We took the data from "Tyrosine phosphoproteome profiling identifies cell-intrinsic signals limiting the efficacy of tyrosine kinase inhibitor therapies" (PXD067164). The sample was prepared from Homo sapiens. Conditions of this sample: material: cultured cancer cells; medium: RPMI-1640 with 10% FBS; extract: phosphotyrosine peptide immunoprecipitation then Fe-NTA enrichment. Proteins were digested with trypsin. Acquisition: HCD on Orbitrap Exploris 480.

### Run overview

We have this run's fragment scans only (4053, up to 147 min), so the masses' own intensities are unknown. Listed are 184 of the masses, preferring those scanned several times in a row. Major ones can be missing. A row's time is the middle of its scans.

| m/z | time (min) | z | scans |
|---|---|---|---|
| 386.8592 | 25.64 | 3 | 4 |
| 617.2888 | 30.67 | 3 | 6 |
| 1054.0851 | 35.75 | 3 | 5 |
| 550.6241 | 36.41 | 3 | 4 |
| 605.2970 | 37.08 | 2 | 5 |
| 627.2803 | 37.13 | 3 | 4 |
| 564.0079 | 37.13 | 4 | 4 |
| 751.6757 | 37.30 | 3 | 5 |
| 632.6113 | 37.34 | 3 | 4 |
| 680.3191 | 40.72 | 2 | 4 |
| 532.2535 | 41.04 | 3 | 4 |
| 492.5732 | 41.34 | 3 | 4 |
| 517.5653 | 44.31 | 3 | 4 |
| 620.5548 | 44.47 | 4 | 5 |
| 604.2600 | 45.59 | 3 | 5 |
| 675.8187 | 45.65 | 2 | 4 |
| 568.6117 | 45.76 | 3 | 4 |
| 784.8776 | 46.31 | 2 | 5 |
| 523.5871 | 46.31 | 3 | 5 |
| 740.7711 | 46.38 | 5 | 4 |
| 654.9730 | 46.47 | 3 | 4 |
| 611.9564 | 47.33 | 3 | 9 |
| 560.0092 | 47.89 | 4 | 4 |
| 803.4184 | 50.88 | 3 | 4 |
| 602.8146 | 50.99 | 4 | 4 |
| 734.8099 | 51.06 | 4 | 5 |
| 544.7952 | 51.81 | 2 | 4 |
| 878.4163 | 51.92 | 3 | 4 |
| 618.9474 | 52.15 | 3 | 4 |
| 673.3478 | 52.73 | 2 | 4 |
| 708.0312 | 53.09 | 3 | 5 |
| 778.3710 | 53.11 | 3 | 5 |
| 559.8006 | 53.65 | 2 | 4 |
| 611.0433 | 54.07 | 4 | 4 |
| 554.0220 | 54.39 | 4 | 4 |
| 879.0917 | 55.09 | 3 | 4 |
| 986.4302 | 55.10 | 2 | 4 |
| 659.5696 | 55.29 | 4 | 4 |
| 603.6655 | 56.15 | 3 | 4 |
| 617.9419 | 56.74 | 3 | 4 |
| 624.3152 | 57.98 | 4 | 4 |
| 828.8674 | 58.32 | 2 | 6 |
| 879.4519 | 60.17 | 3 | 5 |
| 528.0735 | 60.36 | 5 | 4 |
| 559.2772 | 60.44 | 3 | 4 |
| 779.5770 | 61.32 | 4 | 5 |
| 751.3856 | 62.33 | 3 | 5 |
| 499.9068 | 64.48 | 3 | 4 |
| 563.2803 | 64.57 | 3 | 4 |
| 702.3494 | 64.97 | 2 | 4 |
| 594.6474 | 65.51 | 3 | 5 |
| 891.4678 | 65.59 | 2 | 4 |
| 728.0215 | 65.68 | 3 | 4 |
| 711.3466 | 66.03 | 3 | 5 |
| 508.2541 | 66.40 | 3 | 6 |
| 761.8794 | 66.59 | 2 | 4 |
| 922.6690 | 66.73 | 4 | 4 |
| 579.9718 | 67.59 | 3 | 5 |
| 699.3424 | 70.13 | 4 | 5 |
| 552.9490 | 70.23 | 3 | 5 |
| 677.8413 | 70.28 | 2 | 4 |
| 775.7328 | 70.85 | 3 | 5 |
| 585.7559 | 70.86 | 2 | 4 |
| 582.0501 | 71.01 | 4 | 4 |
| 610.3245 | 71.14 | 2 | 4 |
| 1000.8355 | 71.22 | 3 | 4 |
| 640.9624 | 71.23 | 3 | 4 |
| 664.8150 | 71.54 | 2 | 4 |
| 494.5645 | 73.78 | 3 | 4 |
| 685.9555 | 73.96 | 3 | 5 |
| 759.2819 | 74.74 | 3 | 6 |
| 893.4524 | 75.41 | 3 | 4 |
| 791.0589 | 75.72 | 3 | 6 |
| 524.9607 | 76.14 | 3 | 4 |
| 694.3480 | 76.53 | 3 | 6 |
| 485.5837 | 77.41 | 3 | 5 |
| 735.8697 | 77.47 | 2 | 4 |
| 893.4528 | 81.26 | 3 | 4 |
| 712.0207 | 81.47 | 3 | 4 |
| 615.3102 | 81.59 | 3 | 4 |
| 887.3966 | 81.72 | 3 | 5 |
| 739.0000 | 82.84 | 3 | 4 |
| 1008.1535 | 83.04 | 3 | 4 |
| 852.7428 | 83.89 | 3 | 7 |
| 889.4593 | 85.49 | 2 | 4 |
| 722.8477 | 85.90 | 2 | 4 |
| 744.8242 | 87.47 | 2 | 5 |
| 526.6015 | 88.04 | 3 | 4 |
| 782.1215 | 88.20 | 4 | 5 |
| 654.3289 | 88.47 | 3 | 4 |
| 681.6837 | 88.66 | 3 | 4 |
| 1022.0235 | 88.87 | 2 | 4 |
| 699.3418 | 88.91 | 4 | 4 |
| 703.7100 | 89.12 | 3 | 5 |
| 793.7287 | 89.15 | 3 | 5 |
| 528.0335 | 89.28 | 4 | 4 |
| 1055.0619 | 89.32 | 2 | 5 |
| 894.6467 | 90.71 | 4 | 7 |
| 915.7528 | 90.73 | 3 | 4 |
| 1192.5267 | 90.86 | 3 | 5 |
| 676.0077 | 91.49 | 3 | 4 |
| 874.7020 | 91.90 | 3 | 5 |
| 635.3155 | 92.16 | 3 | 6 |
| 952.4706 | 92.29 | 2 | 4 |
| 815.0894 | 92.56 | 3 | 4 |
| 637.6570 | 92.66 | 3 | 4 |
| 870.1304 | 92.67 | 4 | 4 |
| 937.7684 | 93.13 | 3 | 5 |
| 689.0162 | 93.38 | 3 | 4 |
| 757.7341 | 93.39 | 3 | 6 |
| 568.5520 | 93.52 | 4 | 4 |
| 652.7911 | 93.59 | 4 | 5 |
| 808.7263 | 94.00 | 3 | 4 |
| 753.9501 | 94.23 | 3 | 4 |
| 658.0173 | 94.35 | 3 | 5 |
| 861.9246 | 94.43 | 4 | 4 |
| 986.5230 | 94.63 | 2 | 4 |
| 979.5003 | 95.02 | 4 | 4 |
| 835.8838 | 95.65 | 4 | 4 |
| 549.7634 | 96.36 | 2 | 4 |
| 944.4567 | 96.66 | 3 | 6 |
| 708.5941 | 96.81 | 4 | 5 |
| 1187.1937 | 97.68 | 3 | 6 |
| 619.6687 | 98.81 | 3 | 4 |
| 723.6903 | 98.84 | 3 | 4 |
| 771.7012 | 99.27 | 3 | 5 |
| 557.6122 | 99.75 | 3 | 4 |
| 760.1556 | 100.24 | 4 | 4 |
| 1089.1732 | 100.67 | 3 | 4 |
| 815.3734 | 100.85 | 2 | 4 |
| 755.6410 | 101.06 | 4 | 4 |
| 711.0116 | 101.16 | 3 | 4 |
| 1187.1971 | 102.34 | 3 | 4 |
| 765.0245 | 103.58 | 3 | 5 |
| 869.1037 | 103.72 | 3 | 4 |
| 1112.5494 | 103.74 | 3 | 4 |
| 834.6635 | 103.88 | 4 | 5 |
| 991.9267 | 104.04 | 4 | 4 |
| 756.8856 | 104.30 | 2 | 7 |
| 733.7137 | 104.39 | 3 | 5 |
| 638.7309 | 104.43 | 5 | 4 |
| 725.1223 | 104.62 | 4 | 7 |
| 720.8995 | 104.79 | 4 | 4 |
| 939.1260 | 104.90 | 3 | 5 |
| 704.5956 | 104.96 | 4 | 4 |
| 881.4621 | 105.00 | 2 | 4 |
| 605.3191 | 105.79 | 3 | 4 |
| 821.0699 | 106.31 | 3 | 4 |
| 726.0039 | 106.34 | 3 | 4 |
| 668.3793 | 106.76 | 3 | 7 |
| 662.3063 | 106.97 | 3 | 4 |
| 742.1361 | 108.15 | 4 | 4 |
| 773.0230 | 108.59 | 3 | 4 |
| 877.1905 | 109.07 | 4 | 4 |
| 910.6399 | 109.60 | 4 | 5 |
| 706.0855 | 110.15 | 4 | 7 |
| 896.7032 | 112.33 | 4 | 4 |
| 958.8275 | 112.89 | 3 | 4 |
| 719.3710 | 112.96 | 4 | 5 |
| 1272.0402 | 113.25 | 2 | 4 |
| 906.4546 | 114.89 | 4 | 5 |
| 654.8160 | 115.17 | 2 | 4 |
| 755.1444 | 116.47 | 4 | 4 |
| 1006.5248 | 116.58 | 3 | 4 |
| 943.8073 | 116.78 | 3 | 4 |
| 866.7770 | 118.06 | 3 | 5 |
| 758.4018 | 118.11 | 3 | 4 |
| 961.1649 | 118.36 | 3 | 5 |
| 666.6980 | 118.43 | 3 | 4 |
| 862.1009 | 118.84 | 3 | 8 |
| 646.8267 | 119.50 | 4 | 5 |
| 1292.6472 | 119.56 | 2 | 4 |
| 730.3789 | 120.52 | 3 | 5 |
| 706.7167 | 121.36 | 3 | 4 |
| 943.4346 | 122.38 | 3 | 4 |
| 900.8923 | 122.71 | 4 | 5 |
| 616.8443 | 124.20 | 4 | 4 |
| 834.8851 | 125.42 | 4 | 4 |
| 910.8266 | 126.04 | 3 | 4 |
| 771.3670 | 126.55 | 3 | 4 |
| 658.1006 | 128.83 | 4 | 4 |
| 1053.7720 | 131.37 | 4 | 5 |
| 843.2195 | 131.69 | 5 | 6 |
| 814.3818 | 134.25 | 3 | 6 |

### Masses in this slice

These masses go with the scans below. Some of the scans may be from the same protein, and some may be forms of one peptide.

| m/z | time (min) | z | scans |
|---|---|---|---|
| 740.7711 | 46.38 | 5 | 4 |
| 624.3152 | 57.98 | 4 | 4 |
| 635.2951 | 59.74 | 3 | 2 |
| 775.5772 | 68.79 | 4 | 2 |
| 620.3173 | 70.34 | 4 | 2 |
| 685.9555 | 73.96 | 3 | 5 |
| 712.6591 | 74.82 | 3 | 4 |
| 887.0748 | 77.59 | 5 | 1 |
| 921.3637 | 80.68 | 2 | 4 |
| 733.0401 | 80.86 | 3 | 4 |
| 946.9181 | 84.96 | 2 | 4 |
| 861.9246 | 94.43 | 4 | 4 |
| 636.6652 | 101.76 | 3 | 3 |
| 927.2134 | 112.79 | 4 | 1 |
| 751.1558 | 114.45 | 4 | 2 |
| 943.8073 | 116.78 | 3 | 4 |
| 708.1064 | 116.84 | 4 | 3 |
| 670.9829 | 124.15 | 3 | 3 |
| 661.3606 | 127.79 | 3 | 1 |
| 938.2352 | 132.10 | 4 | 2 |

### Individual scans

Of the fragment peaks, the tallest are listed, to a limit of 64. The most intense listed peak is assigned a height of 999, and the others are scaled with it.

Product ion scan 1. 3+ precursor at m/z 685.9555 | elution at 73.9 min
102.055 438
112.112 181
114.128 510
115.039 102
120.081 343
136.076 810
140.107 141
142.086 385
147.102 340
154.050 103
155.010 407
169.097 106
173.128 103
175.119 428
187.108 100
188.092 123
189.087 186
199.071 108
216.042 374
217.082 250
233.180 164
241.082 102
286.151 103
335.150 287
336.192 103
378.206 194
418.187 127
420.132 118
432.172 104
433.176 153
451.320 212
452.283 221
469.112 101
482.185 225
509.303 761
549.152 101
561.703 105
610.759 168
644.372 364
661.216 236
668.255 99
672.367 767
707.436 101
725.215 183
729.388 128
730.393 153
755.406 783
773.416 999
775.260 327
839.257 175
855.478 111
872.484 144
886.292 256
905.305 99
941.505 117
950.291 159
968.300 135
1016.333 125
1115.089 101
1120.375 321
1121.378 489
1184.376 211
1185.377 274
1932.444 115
Putative peptide: [+304.2071]-FGYTVSEENY[+79.9663]M[+15.9949]C[+57.0215]R
Reliability: 99%
Fragment ions: 773.416 = b4 | 136.076 = immonium Y | 755.406 = b4-H2O | 672.367 = b3 | 509.303 = b2 | 102.055 = immonium E | 175.119 = y1 | 216.042 = immonium Y(ph) | 644.372 = a3 | 120.081 = immonium F | 775.260 = y5-CH4SO | 1120.375 = y8-CH4SO | 335.150 = y2 | 1185.377 = y8 isotope | 217.082 = int(SE) | 661.216 = y4-CH4SO | 482.185 = y3 | 452.283 = b1 | 1184.376 = y8 | 189.087 = int(SE-CO) | 725.215 = y4 | 839.257 = y5 | 950.291 = y6-H2O | 872.484 = b5 | 968.300 = y6 | 418.187 = y3-CH4SO | 420.132 = y5^2+ | 941.505 = b6-H2O | 199.071 = int(SE-H2O) | 169.097 = int(VS-H2O) | 187.108 = int(VS)

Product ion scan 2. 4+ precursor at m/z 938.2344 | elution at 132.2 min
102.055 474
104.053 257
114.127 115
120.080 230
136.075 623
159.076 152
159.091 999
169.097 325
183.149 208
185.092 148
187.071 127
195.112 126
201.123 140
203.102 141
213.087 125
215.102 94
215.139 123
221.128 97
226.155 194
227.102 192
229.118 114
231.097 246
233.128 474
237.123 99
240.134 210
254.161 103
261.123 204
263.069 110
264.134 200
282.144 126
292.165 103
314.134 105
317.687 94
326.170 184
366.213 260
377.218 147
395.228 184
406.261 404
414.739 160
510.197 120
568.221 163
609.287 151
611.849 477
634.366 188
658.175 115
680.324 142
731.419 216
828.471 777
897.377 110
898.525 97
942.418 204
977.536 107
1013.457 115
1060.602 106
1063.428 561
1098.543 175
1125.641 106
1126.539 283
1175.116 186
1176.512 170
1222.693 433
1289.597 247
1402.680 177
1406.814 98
Putative peptide: [+304.2071]-TPSDY[+79.9663]DLLIPPLGEDAFDALPPSLPPPPPPAR
Reliability: 90%
Fragment ions: 828.471 = y8 | 136.075 = immonium Y | 1063.428 = b6 | 611.849 = y12^2+ | 102.055 = immonium E | 1222.693 = y12 | 406.261 = b1 | 366.213 = y7^2+ | 1289.597 = b8 | 120.080 = immonium F | 731.419 = y7 | 264.134 = int(PPS-H2O) | 634.366 = y6 | 395.228 = int(LPPS) | 1402.680 = b9 | 1176.512 = b7 | 414.739 = y8^2+ | 609.287 = int(PPLGED) | 282.144 = int(PPS) | 658.175 = int(PSDY[+79.9663]D) | 1125.641 = y11 | 292.165 = int(PPP) | 1406.814 = y14 | 317.687 = y6^2+

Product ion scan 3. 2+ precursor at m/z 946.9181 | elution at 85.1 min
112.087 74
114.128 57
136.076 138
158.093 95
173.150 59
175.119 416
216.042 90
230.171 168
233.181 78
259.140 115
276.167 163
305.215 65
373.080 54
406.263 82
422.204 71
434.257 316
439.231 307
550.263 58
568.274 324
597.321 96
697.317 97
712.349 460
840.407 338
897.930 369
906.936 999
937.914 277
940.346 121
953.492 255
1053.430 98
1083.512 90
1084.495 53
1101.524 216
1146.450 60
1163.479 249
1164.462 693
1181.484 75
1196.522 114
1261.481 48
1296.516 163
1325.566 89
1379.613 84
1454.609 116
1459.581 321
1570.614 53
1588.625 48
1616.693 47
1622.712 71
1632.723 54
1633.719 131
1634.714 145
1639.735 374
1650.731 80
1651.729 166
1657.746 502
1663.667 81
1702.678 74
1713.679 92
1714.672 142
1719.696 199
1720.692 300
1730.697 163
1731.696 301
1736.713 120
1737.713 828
Putative peptide: [+304.2071]-EYDQLY[+79.9663]EEYTR
Reliability: 99%
Fragment ions: 1164.462 = y8-NH3 | 712.349 = b3 | 175.119 = y1 | 897.930 = p-H3PO4^2+ | 840.407 = b4 | 568.274 = y4 | 1459.581 = y10 | 434.257 = b1 | 439.231 = y3 | 937.914 = p-H2O^2+ | 953.492 = b5 | 1163.479 = y8-H2O | 1296.516 = y9 | 276.167 = y2 | 136.076 = immonium Y | 940.346 = y6 | 1454.609 = b8 | 259.140 = y2-NH3 | 1196.522 = b6 | 1053.430 = y7 | 697.317 = y5 | 597.321 = b2 | 158.093 = y1-NH3 | 216.042 = immonium Y(ph) | 1325.566 = b7 | 406.263 = a1 | 1181.484 = y8 | 112.087 = immonium R-NH3 | 422.204 = y3-NH3 | 305.215 = whole tag | 550.263 = y4-H2O | 373.080 = int(Y[+79.9663]E)

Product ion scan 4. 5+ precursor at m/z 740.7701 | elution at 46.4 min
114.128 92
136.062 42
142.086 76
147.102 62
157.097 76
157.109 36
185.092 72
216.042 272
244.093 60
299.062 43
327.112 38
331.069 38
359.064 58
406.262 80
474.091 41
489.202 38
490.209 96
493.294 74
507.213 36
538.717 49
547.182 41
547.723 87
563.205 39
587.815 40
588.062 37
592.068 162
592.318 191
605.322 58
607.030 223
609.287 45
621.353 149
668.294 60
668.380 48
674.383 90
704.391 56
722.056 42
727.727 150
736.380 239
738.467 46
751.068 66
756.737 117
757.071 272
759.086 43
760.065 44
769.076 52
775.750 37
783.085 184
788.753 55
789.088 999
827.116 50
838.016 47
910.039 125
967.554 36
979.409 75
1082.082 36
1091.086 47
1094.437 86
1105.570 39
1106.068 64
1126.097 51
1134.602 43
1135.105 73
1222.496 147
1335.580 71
Putative peptide: [+304.2071]-TSQDY[+79.9663]DQLPSC[+57.0215]SDGSQAPARPPK[+304.2071]PRPR
Reliability: 99%
Fragment ions: 789.088 = y19^3+ | 216.042 = immonium Y(ph) | 757.071 = y18^3+ isotope | 736.380 = b4 | 607.030 = y14^3+ | 727.727 = y17^3+ | 621.353 = b3 | 1222.496 = b7 | 910.039 = y14^2+ | 756.737 = y18^3+ | 674.383 = y16^3+ | 1094.437 = b6 | 406.262 = b1 | 157.097 = int(PS-CO) | 979.409 = b5 | 493.294 = b2 | 1135.105 = y18^2+ isotope | 185.092 = int(PS) | 1335.580 = b8 | 244.093 = int(QD) | 359.064 = int(DY[+79.9663]) | 1126.097 = y18-NH3^2+ | 838.016 = y12^2+ | 1091.086 = y17^2+ | 738.467 = y10^2+ | 1134.602 = y18^2+ | 547.182 = int(PSC[+57.0215]SD) | 474.091 = int(DY[+79.9663]D) | 331.069 = int(DY[+79.9663]-CO) | 157.109 = y1-H2O | 967.554 = y15^2+ | 1082.082 = y17-H2O^2+

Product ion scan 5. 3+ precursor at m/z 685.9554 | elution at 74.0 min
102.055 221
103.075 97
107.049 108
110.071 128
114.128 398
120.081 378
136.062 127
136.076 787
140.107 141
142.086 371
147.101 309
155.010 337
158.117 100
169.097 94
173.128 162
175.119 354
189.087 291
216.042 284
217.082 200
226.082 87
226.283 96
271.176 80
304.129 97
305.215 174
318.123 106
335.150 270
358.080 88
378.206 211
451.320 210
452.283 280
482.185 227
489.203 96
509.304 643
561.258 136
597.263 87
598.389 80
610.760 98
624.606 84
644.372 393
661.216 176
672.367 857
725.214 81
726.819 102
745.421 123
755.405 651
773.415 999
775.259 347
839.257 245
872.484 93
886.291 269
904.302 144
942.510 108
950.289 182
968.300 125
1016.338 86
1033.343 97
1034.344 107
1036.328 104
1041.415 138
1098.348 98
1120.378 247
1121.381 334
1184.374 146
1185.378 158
Same precursor as scan 1 and at about the same time. Shared peaks include that scan's b5, y1, y2, y3, y4, y5, y6 and y8.
Putative peptide: [+304.2071]-FGYTVSEENY[+79.9663]M[+15.9949]C[+57.0215]R
Reliability: 99%
Fragment ions: 773.415 = b4 | 672.367 = b3 | 136.076 = immonium Y | 755.405 = b4-H2O | 509.304 = b2 | 644.372 = a3 | 120.081 = immonium F | 175.119 = y1 | 775.259 = y5-CH4SO | 1121.381 = y8-CH4SO isotope | 189.087 = int(SE-CO) | 216.042 = immonium Y(ph) | 452.283 = b1 | 335.150 = y2 | 1120.378 = y8-CH4SO | 839.257 = y5 | 482.185 = y3 | 102.055 = immonium E | 217.082 = int(SE) | 950.289 = y6-H2O | 661.216 = y4-CH4SO | 305.215 = whole tag | 1185.378 = y8 isotope | 1184.374 = y8 | 904.302 = y6-CH4SO | 968.300 = y6 | 745.421 = a4 | 1034.344 = y7-CH4SO isotope | 318.123 = y2-NH3 | 1033.343 = y7-CH4SO | 872.484 = b5 | 358.080 = int(NY[+79.9663]) | 725.214 = y4

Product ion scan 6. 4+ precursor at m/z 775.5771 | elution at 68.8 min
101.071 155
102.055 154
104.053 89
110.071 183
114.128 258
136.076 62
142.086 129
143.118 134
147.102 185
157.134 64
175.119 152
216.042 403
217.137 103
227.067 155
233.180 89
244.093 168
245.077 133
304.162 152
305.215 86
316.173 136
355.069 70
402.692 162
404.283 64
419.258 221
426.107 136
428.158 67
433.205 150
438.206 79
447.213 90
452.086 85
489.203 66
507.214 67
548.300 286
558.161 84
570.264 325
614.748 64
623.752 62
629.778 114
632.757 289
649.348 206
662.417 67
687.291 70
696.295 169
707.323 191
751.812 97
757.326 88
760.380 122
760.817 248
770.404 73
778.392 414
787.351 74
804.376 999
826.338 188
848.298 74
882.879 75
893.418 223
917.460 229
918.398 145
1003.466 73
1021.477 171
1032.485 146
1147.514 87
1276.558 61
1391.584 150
Putative peptide: [+304.2071]-NETEDQY[+79.9663]ALMEDEDDLPHHEER
Reliability: 99%
Fragment ions: 804.376 = y6 | 778.392 = b4 | 216.042 = immonium Y(ph) | 570.264 = y4 | 548.300 = b2 | 760.817 = y12^2+ | 917.460 = y7 | 893.418 = b5 | 419.258 = b1 | 649.348 = b3 | 707.323 = y5 | 826.338 = y13^2+ | 110.071 = immonium H | 1021.477 = b6 | 696.295 = y11^2+ | 244.093 = int(DQ) | 402.692 = y6^2+ | 101.071 = immonium Q | 227.067 = int(ED-H2O) | 102.055 = immonium E | 175.119 = y1 | 304.162 = y2 | 1391.584 = y11 | 433.205 = y3 | 1032.485 = y8 | 918.398 = y15^2+ | 245.077 = int(ED) | 760.380 = b4-H2O | 629.778 = y10-H2O^2+ | 751.812 = y12-H2O^2+ | 104.053 = immonium M | 1147.514 = y9 | 305.215 = whole tag | 558.161 = int(DQY[+79.9663]A) | 882.879 = y14^2+ | 787.351 = y6-NH3 | 1003.466 = b6-H2O | 687.291 = y11-H2O^2+ | 428.158 = int(Y[+79.9663]AL) | 489.203 = int(LMED) | 136.076 = immonium Y | 1276.558 = y10

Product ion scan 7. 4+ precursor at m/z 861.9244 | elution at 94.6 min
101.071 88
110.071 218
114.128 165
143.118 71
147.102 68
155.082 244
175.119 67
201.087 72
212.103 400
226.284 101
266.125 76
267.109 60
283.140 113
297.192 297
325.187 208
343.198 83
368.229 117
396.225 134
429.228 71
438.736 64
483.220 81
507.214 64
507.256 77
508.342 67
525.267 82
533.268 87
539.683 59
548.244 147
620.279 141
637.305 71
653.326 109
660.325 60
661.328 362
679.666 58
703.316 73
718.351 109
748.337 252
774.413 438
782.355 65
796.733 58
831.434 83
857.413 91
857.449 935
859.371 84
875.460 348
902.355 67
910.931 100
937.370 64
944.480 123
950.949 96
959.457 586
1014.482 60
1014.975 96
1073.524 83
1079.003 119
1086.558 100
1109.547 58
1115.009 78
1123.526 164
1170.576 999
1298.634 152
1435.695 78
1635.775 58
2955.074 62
Putative peptide: [+304.2071]-Y[+79.9663]ILTPGGLAEQPGQAEHQPESPLNETQR
Reliability: 99%
Fragment ions: 1170.576 = y10 | 857.449 = y7 | 959.457 = y17^2+ | 774.413 = b3 | 212.103 = int(PGG) | 661.328 = b2 | 875.460 = b4 | 155.082 = int(PG) | 110.071 = immonium H | 325.187 = int(PLN) | 1123.526 = y20^2+ | 1298.634 = y11 | 548.244 = b1 | 620.279 = int(PGQAEH) | 396.225 = int(PGGLA) | 944.480 = y8 | 1079.003 = y19-H2O^2+ | 283.140 = int(QPG) | 718.351 = y12^2+ | 1086.558 = b7 | 910.931 = y16^2+ | 950.949 = y17-NH3^2+ | 1014.975 = y18-NH3^2+ | 857.413 = y24^3+ | 101.071 = immonium Q | 533.268 = y4 | 1073.524 = y9 | 525.267 = int(PGGLAE) | 483.220 = int(PGQAE) | 1435.695 = y12 | 1115.009 = y20-NH3^2+ | 266.125 = int(HQ) | 201.087 = int(AE) | 429.228 = y7^2+ | 175.119 = y1 | 1014.482 = y18-H2O^2+ | 267.109 = int(EH) | 1635.775 = y14

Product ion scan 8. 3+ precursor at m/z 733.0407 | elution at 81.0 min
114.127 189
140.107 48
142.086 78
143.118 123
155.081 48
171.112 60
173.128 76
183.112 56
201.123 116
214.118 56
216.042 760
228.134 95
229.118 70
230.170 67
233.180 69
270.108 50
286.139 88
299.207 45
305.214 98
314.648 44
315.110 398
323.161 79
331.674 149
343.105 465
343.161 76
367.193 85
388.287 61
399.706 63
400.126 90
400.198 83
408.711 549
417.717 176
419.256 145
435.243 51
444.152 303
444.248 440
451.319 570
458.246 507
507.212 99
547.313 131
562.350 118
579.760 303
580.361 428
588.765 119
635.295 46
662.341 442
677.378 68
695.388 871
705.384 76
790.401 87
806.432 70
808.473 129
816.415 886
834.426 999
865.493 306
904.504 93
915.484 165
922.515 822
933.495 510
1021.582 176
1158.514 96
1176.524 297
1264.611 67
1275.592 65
Putative peptide: [+304.2071]-NQDATVY[+79.9663]VGGLDEK[+304.2071]
Reliability: 99%
Fragment ions: 834.426 = b5 | 816.415 = b5-H2O | 695.388 = y3 | 922.515 = y6 | 216.042 = immonium Y(ph) | 451.319 = y1 | 933.495 = b6 | 343.105 = int(VY[+79.9663]) | 662.341 = b3 | 580.361 = y2 | 315.110 = int(VY[+79.9663]-CO) | 865.493 = y5 | 444.152 = int(TVY[+79.9663]) | 1176.524 = b7 | 1021.582 = y7 | 915.484 = b6-H2O | 419.256 = b1 | 547.313 = b2 | 808.473 = y4 | 143.118 = int(GL-CO) | 562.350 = y2-H2O | 201.123 = int(TV) | 305.214 = whole tag | 1158.514 = b7-H2O | 228.134 = int(GGL) | 904.504 = y6-H2O | 400.126 = int(Y[+79.9663]VG) | 286.139 = int(GLD) | 343.161 = int(GGLD) | 173.128 = int(TV-CO) | 229.118 = int(LD) | 806.432 = a5 | 677.378 = y3-H2O | 1264.611 = y8 | 1275.592 = b8 | 171.112 = int(GL) | 183.112 = int(TV-H2O) | 214.118 = int(VGG)

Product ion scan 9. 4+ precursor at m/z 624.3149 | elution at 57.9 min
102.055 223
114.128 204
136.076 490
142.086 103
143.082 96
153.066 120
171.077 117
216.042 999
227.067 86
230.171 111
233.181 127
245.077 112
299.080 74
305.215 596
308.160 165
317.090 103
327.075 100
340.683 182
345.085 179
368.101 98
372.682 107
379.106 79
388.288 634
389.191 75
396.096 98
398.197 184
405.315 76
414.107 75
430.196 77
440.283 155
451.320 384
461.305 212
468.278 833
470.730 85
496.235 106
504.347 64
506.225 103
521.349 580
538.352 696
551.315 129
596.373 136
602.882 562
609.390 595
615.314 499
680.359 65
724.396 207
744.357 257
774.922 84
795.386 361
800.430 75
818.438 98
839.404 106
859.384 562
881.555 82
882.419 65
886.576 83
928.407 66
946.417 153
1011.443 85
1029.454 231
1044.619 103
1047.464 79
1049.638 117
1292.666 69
Putative peptide: [+304.2071]-YM[+15.9949]EDSTY[+79.9663]YK[+304.2071]ASK[+304.2071]
Reliability: 95%
Next best: [+304.2071]-YM[+15.9949]EDSTYY[+79.9663]K[+304.2071]ASK[+304.2071], 5%
Fragment ions, taking the likeliest candidate: 216.042 = immonium Y(ph) | 468.278 = b1 | 538.352 = y2 | 305.215 = whole tag | 609.390 = y3 | 521.349 = y4^2+ | 602.882 = y5^2+ | 859.384 = b4 | 615.314 = b2 | 136.076 = immonium Y | 451.320 = y1 | 795.386 = b4-CH4SO | 744.357 = b3 | 1029.454 = b6-H2O | 102.055 = immonium E | 724.396 = y6^2+ | 345.085 = int(TY[+79.9663]) | 440.283 = a1 | 946.417 = b5 | 596.373 = int(YK[+304.2071]) | 551.315 = b2-CH4SO | 245.077 = int(ED) | 839.404 = int(Y[+79.9663]YK[+304.2071]) | 317.090 = int(TY[+79.9663]-CO) | 327.075 = int(TY[+79.9663]-H2O) | 818.438 = y8^2+ | 227.067 = int(ED-H2O) | 774.922 = y7^2+ | 1047.464 = b6 | 928.407 = b5-H2O | 680.359 = b3-CH4SO | 882.419 = b5-CH4SO | 504.347 = int(K[+304.2071]A)

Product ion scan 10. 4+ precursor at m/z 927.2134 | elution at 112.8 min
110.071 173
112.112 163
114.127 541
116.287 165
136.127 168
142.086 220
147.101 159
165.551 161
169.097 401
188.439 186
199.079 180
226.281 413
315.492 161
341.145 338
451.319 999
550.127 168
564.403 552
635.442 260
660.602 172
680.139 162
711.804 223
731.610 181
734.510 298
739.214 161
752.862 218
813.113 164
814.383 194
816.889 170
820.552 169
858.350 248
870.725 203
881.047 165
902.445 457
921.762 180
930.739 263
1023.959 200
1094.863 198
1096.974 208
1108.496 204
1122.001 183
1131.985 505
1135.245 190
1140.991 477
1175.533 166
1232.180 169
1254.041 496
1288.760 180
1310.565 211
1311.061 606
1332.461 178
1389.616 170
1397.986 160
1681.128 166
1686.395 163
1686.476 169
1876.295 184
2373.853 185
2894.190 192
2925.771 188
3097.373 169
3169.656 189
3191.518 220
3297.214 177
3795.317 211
Putative peptide: [+304.2071]-C[+57.0215]IGEGQFGDVHQGIY[+79.9663]M[+15.9949]SPENPALAVAIK[+304.2071]
Reliability: 90%
Fragment ions: 451.319 = y1 | 1311.061 = b20^2+ isotope | 564.403 = y2 | 1131.985 = b17-NH3^2+ | 341.145 = int(PEN) | 734.510 = y4 | 635.442 = y3 | 3191.518 = b27-CH4SO | 752.862 = b11^2+ | 1310.565 = b20^2+ | 1096.974 = b16^2+ | 110.071 = immonium H | 816.889 = b12^2+

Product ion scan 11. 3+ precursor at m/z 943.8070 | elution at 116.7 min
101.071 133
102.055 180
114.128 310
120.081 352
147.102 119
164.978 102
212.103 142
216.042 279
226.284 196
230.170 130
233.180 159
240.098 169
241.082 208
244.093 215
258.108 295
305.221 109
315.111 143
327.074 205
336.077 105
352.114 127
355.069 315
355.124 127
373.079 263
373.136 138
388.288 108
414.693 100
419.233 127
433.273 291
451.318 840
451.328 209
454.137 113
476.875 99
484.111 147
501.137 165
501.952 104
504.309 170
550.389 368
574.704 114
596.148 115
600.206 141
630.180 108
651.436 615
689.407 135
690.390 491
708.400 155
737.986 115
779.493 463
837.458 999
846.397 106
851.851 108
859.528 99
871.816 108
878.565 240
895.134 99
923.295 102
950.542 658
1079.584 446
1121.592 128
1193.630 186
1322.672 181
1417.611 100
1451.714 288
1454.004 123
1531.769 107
Putative peptide: [+304.2071]-QAWFIENEEQEY[+79.9663]VQTVK[+304.2071]
Reliability: 99%
Fragment ions: 837.458 = b4 | 451.318 = y1 | 950.542 = b5 | 651.436 = y3 | 690.390 = b3 | 779.493 = y4 | 1079.584 = b6 | 550.389 = y2 | 120.081 = immonium F | 355.069 = int(EY[+79.9663]-H2O) | 258.108 = int(EQ) | 433.273 = b1 | 1451.714 = b9 | 216.042 = immonium Y(ph) | 373.079 = int(EY[+79.9663]) | 878.565 = y5 | 244.093 = int(EN) | 1193.630 = b7 | 1322.672 = b8 | 102.055 = immonium E | 504.309 = b2 | 240.098 = int(EQ-H2O) | 501.137 = int(QEY[+79.9663]) | 600.206 = int(QEY[+79.9663]V) | 373.136 = int(ENE) | 101.071 = immonium Q | 1121.592 = y6 | 355.124 = int(ENE-H2O) | 630.180 = int(EQEY[+79.9663])

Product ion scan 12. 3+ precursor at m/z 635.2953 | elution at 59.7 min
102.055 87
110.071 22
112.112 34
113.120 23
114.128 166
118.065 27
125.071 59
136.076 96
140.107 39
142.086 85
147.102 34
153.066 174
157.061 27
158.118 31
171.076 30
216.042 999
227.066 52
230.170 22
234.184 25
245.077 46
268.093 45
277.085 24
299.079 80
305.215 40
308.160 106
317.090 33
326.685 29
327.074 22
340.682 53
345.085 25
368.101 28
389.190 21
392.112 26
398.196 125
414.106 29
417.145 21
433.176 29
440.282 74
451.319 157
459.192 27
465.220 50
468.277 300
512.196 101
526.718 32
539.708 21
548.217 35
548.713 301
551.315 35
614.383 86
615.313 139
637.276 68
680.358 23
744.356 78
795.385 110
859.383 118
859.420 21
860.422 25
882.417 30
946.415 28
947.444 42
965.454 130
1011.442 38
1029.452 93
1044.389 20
Relative to scan 9, the neutral mass is about 590.37 Da lighter. Shared peaks include that scan's b1, b2, b3, b4, b5 and y1.
Putative peptide: [+304.2071]-YM[+15.9949]EDSTY[+79.9663]YK[+304.2071]
Reliability: 85%
Next best: [+304.2071]-YM[+15.9949]EDST[+79.9663]YYK[+304.2071], 10%
Fragment ions, taking the likeliest candidate: 216.042 = immonium Y(ph) | 468.277 = b1 | 451.319 = y1 | 615.313 = b2 | 859.383 = b4 | 795.385 = b4-CH4SO | 136.076 = immonium Y | 1029.452 = b6-H2O | 102.055 = immonium E | 614.383 = y2 | 744.356 = b3 | 440.282 = a1 | 305.215 = whole tag | 551.315 = b2-CH4SO | 882.417 = b5-CH4SO | 946.415 = b5 | 392.112 = int(M[+15.9949]ED) | 680.358 = b3-CH4SO

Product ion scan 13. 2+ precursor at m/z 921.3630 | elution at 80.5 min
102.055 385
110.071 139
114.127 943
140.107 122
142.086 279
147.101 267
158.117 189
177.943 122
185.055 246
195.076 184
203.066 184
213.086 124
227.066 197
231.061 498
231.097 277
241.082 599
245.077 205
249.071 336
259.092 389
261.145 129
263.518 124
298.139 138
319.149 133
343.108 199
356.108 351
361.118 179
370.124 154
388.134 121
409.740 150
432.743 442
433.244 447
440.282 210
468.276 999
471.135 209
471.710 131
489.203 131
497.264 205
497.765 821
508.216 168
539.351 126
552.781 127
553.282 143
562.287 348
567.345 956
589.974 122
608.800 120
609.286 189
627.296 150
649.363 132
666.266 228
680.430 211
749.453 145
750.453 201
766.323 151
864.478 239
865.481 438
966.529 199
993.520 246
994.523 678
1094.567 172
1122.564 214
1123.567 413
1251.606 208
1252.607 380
Putative peptide: [+304.2071]-YVIS[+79.9663]DEEEEDDD
Reliability: 99%
Fragment ions: 468.276 = b1 | 567.345 = b2 | 231.061 = y2-H2O | 102.055 = immonium E | 249.071 = y2 | 993.520 = b6-H3PO4 | 864.478 = b5-H3PO4 | 1122.564 = b7-H3PO4 | 680.430 = b3 | 440.282 = a1 | 1251.606 = b8-H3PO4 | 370.124 = int(EEE-H2O) | 749.453 = b4-H3PO4 | 539.351 = a2 | 388.134 = int(EEE)

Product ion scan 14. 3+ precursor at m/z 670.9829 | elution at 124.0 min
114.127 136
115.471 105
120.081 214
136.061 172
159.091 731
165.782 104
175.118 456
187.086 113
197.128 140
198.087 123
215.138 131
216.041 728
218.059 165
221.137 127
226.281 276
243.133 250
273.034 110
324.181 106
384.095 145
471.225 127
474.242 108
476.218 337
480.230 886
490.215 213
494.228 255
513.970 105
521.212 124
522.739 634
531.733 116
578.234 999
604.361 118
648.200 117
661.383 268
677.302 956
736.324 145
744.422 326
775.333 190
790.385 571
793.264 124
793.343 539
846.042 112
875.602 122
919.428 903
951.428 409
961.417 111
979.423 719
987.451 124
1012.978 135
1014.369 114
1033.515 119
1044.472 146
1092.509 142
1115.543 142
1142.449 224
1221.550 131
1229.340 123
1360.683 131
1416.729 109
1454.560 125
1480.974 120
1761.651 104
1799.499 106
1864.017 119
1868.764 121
Putative peptide: [+304.2071]-TSY[+79.9663]GWIEIVGC[+57.0215]ADR
Reliability: 99%
Fragment ions: 578.234 = y5 | 677.302 = y6 | 919.428 = y8 | 159.091 = immonium W | 216.041 = immonium Y(ph) | 979.423 = b5 | 790.385 = y7 | 793.343 = b4 | 175.118 = y1 | 951.428 = a5 | 243.133 = int(IE) | 775.333 = b4-H2O | 218.059 = int(GC[+57.0215]) | 736.324 = b3 | 1092.509 = b6 | 1221.550 = b7 | 215.138 = int(IE-CO) | 521.212 = y4 | 961.417 = b5-H2O

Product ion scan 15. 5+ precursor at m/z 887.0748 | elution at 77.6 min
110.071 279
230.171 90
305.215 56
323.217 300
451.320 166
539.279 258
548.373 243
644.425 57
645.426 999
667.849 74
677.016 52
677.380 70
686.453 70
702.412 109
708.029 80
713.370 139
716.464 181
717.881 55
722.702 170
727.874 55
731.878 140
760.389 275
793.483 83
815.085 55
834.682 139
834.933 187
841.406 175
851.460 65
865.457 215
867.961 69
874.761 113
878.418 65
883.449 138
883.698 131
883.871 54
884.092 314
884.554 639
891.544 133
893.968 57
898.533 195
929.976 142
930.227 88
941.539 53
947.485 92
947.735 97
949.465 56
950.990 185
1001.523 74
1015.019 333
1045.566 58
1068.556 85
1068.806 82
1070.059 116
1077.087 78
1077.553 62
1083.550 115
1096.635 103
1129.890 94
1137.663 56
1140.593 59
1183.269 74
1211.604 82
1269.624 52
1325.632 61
Putative peptide: [+304.2071]-GSIDREDGSLQGPIGNQHIY[+79.9663]QPVGK[+304.2071]PDPAAPPK[+304.2071]
Reliability: 99%
Fragment ions: 645.426 = y3 | 884.554 = y6 | 1015.019 = b17^2+ | 884.092 = b21^3+ | 323.217 = y3^2+ | 110.071 = immonium H | 760.389 = b12^2+ | 539.279 = b7^2+ | 548.373 = y2 | 865.457 = b14^2+ | 898.533 = int(PVGK[+304.2071]PD) | 950.990 = b16^2+ | 716.464 = y4 | 841.406 = b20^3+ | 722.702 = b18^3+ | 451.320 = y1 | 731.878 = b11^2+ | 891.544 = y12^2+ | 1083.550 = b18^2+ | 702.412 = int(GK[+304.2071]PD) | 1096.635 = y8 | 793.483 = y10^2+ | 1077.087 = y14^2+ | 1183.269 = b27^3+ | 667.849 = b10^2+ | 677.380 = b4 | 686.453 = int(PVGK[+304.2071]) | 1077.553 = b7 | 1325.632 = b21^2+ | 893.968 = b15^2+ | 305.215 = whole tag | 949.465 = b23^3+

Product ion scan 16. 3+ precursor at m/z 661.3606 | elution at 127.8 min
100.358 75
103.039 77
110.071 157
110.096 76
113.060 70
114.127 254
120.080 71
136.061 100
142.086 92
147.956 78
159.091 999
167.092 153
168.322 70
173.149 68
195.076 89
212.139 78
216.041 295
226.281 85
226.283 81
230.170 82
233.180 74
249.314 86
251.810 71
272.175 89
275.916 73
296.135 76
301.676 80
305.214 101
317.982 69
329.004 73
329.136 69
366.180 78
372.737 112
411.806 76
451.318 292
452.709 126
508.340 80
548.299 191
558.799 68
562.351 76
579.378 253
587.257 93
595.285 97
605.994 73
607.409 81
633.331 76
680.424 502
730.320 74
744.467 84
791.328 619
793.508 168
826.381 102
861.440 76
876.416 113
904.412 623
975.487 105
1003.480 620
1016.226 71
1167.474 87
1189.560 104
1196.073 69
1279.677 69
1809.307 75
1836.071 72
Putative peptide: [+304.2071]-DQY[+79.9663]LVWLTQK[+304.2071]
Reliability: 99%
Fragment ions: 159.091 = immonium W | 904.412 = b4 | 1003.480 = b5 | 791.328 = b3 | 680.424 = y3 | 216.041 = immonium Y(ph) | 451.318 = y1 | 579.378 = y2 | 548.299 = b2 | 793.508 = y4 | 876.416 = a4 | 975.487 = a5 | 1189.560 = b6 | 305.214 = whole tag | 562.351 = y2-NH3

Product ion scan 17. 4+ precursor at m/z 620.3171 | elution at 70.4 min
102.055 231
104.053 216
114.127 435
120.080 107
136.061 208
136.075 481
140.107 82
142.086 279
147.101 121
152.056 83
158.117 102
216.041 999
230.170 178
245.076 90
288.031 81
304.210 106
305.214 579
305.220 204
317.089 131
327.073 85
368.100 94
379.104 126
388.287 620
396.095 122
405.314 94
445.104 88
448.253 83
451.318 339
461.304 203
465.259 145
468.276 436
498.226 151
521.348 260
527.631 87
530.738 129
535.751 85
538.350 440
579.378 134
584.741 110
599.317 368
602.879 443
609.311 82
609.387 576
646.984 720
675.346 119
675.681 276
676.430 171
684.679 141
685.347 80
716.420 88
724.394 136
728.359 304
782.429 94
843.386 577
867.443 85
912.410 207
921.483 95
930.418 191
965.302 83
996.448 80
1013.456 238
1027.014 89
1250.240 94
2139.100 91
Against scan 9, the neutral mass is about 15.99 Da lighter. Recurring here: scan 9's b1, y1, y2, y3, y4^2+, y5^2+ and y6^2+. Moved by the same mass: scan 9's b2 to 599.317, b3 to 728.359, b4 to 843.386, b5 to 930.418.
Putative peptide: [+304.2071]-YMEDSTY[+79.9663]YK[+304.2071]ASK[+304.2071]
Reliability: 95%
Fragment ions: 216.041 = immonium Y(ph) | 305.214 = whole tag | 843.386 = b4 | 609.387 = y3 | 136.075 = immonium Y | 602.879 = y5^2+ | 538.350 = y2 | 468.276 = b1 | 599.317 = b2 | 451.318 = y1 | 728.359 = b3 | 521.348 = y4^2+ | 1013.456 = b6-H2O | 102.055 = immonium E | 104.053 = immonium M | 912.410 = b5-H2O | 930.418 = b5 | 724.394 = y6^2+

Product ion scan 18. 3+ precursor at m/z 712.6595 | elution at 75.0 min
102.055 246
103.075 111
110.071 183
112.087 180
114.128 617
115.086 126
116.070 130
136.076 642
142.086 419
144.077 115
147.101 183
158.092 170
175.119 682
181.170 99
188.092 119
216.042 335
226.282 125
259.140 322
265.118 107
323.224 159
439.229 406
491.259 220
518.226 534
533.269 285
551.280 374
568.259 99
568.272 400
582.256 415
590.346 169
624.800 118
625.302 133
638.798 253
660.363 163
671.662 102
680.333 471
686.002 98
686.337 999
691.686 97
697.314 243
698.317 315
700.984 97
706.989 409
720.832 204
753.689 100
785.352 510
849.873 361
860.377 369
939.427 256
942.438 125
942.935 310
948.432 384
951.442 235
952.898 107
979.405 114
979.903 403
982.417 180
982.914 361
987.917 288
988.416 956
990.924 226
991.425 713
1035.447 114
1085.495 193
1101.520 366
Against scan 3, this peptide measures about 243.14 Da heavier. Recurring here: scan 3's y1, y3, y4 and y5.
Putative peptide: [+304.2071]-SREY[+79.9663]DQLYEEYTR
Reliability: 99%
Fragment ions: 175.119 = y1 | 136.076 = immonium Y | 518.226 = b5^2+ | 582.256 = b6^2+ | 706.989 = p-NH3^3+ | 439.229 = y3 | 568.272 = y4 | 860.377 = y6 | 1101.520 = y8 | 216.042 = immonium Y(ph) | 259.140 = y2-NH3 | 638.798 = b7^2+ | 102.055 = immonium E | 697.314 = y5 | 112.087 = immonium R-NH3 | 158.092 = y1-NH3 | 660.363 = b3-NH3 | 1035.447 = b5

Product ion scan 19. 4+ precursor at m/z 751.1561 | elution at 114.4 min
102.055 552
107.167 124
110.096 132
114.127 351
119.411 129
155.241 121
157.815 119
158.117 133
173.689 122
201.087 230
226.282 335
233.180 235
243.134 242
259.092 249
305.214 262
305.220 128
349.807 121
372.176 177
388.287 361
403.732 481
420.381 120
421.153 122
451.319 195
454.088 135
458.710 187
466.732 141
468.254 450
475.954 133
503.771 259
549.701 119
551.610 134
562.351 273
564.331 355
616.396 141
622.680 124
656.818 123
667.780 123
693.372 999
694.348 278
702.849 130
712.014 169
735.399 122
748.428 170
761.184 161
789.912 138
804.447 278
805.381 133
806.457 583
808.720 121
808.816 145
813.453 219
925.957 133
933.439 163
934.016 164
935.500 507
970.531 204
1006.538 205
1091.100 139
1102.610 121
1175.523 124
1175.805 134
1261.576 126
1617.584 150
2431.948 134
Putative peptide: [+304.2071]-STAELEAEELEK[+304.2071]LQQY[+79.9663]K[+304.2071]
Reliability: 99%
Fragment ions: 693.372 = b4 | 806.457 = b5 | 102.055 = immonium E | 935.500 = b6 | 564.331 = b3 | 694.348 = y2 | 305.214 = whole tag | 1006.538 = b7 | 451.319 = y1 | 372.176 = int(ELE) | 748.428 = y6^2+ | 934.016 = y9^2+ | 933.439 = y4-NH3 | 805.381 = y3-NH3

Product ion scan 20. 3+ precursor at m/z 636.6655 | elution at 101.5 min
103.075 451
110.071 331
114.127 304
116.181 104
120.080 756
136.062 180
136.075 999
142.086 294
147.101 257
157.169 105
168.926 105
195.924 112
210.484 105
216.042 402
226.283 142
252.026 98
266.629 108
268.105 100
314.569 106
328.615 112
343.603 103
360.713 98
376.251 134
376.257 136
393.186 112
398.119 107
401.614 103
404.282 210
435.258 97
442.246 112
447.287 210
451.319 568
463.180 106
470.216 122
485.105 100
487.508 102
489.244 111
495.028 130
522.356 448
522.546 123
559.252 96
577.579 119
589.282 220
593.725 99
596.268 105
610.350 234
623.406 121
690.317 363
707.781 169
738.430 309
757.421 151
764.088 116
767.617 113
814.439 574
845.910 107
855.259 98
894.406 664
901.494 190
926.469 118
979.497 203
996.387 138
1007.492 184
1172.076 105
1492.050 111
Putative peptide: [+304.2071]-AAY[+79.9663]FGIYDTAK[+304.2071]
Reliability: 98%
Fragment ions: 136.075 = immonium Y | 120.080 = immonium F | 894.406 = b5 | 451.319 = y1 | 522.356 = y2 | 216.042 = immonium Y(ph) | 690.317 = b3 | 738.430 = y4 | 447.287 = b2 | 979.497 = a6 | 901.494 = y5 | 1007.492 = b6 | 376.251 = b1 | 623.406 = y3 | 442.246 = y5-H2O^2+ | 360.713 = y4-H2O^2+

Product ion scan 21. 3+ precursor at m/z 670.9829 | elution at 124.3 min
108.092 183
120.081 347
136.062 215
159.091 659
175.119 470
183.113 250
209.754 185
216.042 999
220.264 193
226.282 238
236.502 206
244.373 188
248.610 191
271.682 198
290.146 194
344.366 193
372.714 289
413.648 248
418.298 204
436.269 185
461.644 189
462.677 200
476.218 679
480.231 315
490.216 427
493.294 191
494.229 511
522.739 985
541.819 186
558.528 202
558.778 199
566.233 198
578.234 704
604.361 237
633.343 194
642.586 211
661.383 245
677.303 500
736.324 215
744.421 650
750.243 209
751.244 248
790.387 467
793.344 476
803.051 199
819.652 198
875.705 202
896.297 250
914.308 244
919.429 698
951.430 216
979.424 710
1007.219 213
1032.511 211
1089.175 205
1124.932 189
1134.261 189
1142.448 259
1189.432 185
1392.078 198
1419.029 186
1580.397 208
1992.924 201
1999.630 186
Same precursor as scan 14 and at about the same time. Shared peaks include scan 14's b3, b4, b5, y1, y5, y6, y7 and y8.
Putative peptide: [+304.2071]-TSY[+79.9663]GWIEIVGC[+57.0215]ADR
Reliability: 99%
Fragment ions: 216.042 = immonium Y(ph) | 979.424 = b5 | 578.234 = y5 | 919.429 = y8 | 159.091 = immonium W | 677.303 = y6 | 793.344 = b4 | 175.119 = y1 | 790.387 = y7 | 951.430 = a5 | 736.324 = b3 | 1032.511 = y9 | 290.146 = y2 | 493.294 = b2

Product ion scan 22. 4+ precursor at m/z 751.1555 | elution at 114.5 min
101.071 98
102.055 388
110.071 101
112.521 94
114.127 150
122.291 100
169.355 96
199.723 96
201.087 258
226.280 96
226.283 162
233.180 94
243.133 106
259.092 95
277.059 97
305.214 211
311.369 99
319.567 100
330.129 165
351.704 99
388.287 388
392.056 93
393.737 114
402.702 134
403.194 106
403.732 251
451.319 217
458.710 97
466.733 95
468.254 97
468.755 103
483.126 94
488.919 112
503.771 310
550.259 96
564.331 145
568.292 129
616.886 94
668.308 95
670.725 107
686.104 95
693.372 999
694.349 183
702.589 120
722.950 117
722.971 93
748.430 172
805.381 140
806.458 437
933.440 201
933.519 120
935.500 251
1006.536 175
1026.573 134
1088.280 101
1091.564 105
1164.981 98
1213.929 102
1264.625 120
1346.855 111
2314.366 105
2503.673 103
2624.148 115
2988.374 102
Same precursor as scan 19 and at about the same time. Shared peaks include that scan's b3, b4, b5, b6, b7, y1, y2 and y6^2+.
Putative peptide: [+304.2071]-STAELEAEELEK[+304.2071]LQQY[+79.9663]K[+304.2071]
Reliability: 99%
Fragment ions: 693.372 = b4 | 806.458 = b5 | 102.055 = immonium E | 935.500 = b6 | 451.319 = y1 | 305.214 = whole tag | 933.440 = y4-NH3 | 694.349 = y2 | 1006.536 = b7 | 748.430 = y6^2+ | 330.129 = int(EAE) | 564.331 = b3 | 805.381 = y3-NH3 | 1026.573 = b13^2+ | 1264.625 = b9 | 403.194 = y3-NH3^2+ | 101.071 = immonium Q

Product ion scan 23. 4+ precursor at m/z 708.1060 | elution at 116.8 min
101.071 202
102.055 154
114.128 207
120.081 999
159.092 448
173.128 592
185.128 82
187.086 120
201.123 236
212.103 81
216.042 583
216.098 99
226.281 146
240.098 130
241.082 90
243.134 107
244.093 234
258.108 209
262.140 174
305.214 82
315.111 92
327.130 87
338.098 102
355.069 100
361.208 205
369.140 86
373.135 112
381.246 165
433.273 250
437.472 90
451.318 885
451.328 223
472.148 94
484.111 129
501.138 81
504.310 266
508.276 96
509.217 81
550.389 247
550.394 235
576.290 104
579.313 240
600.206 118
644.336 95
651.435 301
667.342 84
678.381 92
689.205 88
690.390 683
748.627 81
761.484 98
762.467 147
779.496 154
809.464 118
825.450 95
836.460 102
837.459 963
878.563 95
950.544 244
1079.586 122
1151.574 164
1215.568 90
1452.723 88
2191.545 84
The same neutral mass as scan 11, at another charge and at about the same time. Shared peaks include that scan's b4, b5, b6, y1, y2, y3, y4 and y5.
Putative peptide: [+304.2071]-QAWFIENEEQEY[+79.9663]VQTVK[+304.2071]
Reliability: 99%
Fragment ions: 120.081 = immonium F | 837.459 = b4 | 451.318 = y1 | 690.390 = b3 | 173.128 = int(TV-CO) | 216.042 = immonium Y(ph) | 159.092 = immonium W | 651.435 = y3 | 504.310 = b2 | 433.273 = b1 | 550.389 = y2 | 950.544 = b5 | 201.123 = int(TV) | 244.093 = int(EN) | 258.108 = int(EQ) | 101.071 = immonium Q | 381.246 = y4-H2O^2+ | 102.055 = immonium E | 779.496 = y4 | 762.467 = y4-NH3 | 240.098 = int(EQ-H2O) | 1079.586 = b6 | 809.464 = a4 | 600.206 = int(QEY[+79.9663]V) | 373.135 = int(ENE) | 243.134 = int(IE) | 216.098 = int(EN-CO) | 761.484 = y4-H2O | 878.563 = y5 | 472.148 = int(EY[+79.9663]V) | 305.214 = whole tag | 501.138 = int(QEY[+79.9663])

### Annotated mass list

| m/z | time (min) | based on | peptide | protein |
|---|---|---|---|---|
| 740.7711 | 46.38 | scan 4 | [+304.2071]-TSQDY[+79.9663]DQLPSC[+57.0215]SDGSQAPARPPK[+304.2071]PRPR | CBLB |
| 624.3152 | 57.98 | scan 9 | [+304.2071]-YM[+15.9949]EDSTY[+79.9663]YK[+304.2071]ASK[+304.2071] (site uncertain) | PTK2 |
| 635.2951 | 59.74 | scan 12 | [+304.2071]-YM[+15.9949]EDSTY[+79.9663]YK[+304.2071] (site uncertain) | PTK2 |
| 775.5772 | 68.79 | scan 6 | [+304.2071]-NETEDQY[+79.9663]ALMEDEDDLPHHEER | PIK3R2 |
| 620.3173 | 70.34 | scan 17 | [+304.2071]-YMEDSTY[+79.9663]YK[+304.2071]ASK[+304.2071] | PTK2 |
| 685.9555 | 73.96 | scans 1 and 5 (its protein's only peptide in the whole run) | [+304.2071]-FGYTVSEENY[+79.9663]M[+15.9949]C[+57.0215]R | GNPNAT1 (rests on one peptide) |
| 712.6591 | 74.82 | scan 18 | [+304.2071]-SREY[+79.9663]DQLYEEYTR | PIK3R2 |
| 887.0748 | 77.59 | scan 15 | [+304.2071]-GSIDREDGSLQGPIGNQHIY[+79.9663]QPVGK[+304.2071]PDPAAPPK[+304.2071] | PTK2 |
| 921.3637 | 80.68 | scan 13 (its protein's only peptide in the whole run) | [+304.2071]-YVIS[+79.9663]DEEEEDDD | LEO1 (rests on one peptide) |
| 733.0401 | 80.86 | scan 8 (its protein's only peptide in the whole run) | [+304.2071]-NQDATVY[+79.9663]VGGLDEK[+304.2071] | SF3B4 (rests on one peptide) |
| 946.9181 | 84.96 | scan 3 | [+304.2071]-EYDQLY[+79.9663]EEYTR | PIK3R2 |
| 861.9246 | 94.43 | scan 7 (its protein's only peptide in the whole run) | [+304.2071]-Y[+79.9663]ILTPGGLAEQPGQAEHQPESPLNETQR | TYRO3 (rests on one peptide) |
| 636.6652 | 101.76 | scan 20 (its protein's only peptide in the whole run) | [+304.2071]-AAY[+79.9663]FGIYDTAK[+304.2071] | SLC25A5 (rests on one peptide) |
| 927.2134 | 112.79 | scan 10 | [+304.2071]-C[+57.0215]IGEGQFGDVHQGIY[+79.9663]M[+15.9949]SPENPALAVAIK[+304.2071] | PTK2 |
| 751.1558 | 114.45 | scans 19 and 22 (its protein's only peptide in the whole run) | [+304.2071]-STAELEAEELEK[+304.2071]LQQY[+79.9663]K[+304.2071] | TPX2 (rests on one peptide) |
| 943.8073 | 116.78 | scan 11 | [+304.2071]-QAWFIENEEQEY[+79.9663]VQTVK[+304.2071] | ANXA1 |
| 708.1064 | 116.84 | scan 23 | [+304.2071]-QAWFIENEEQEY[+79.9663]VQTVK[+304.2071] | ANXA1 |
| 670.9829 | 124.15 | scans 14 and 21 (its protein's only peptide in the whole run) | [+304.2071]-TSY[+79.9663]GWIEIVGC[+57.0215]ADR | GARS1 (rests on one peptide) |
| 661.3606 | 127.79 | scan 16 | [+304.2071]-DQY[+79.9663]LVWLTQK[+304.2071] | PIK3R2 |
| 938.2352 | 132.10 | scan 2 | [+304.2071]-TPSDY[+79.9663]DLLIPPLGEDAFDALPPSLPPPPPPAR | CBLB |

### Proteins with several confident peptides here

- Scans 2 and 4: 2 peptides of E3 ubiquitin-protein ligase CBL-B (CBLB, Q13191). These scans cover residues 798-829 and 885-911 of its 982 residues.
- Scans 3, 6, 16 and 18: 4 peptides of Phosphatidylinositol 3-kinase regulatory subunit beta (PIK3R2, O00459). These scans cover residues 457-469, 575-584 and 599-620 of its 728 residues.
- Scans 9, 10, 12, 15 and 17: 4 peptides of Focal adhesion kinase 1 (PTK2, Q05397). These scans cover residues 427-454, 570-581 and 842-874 of its 1052 residues.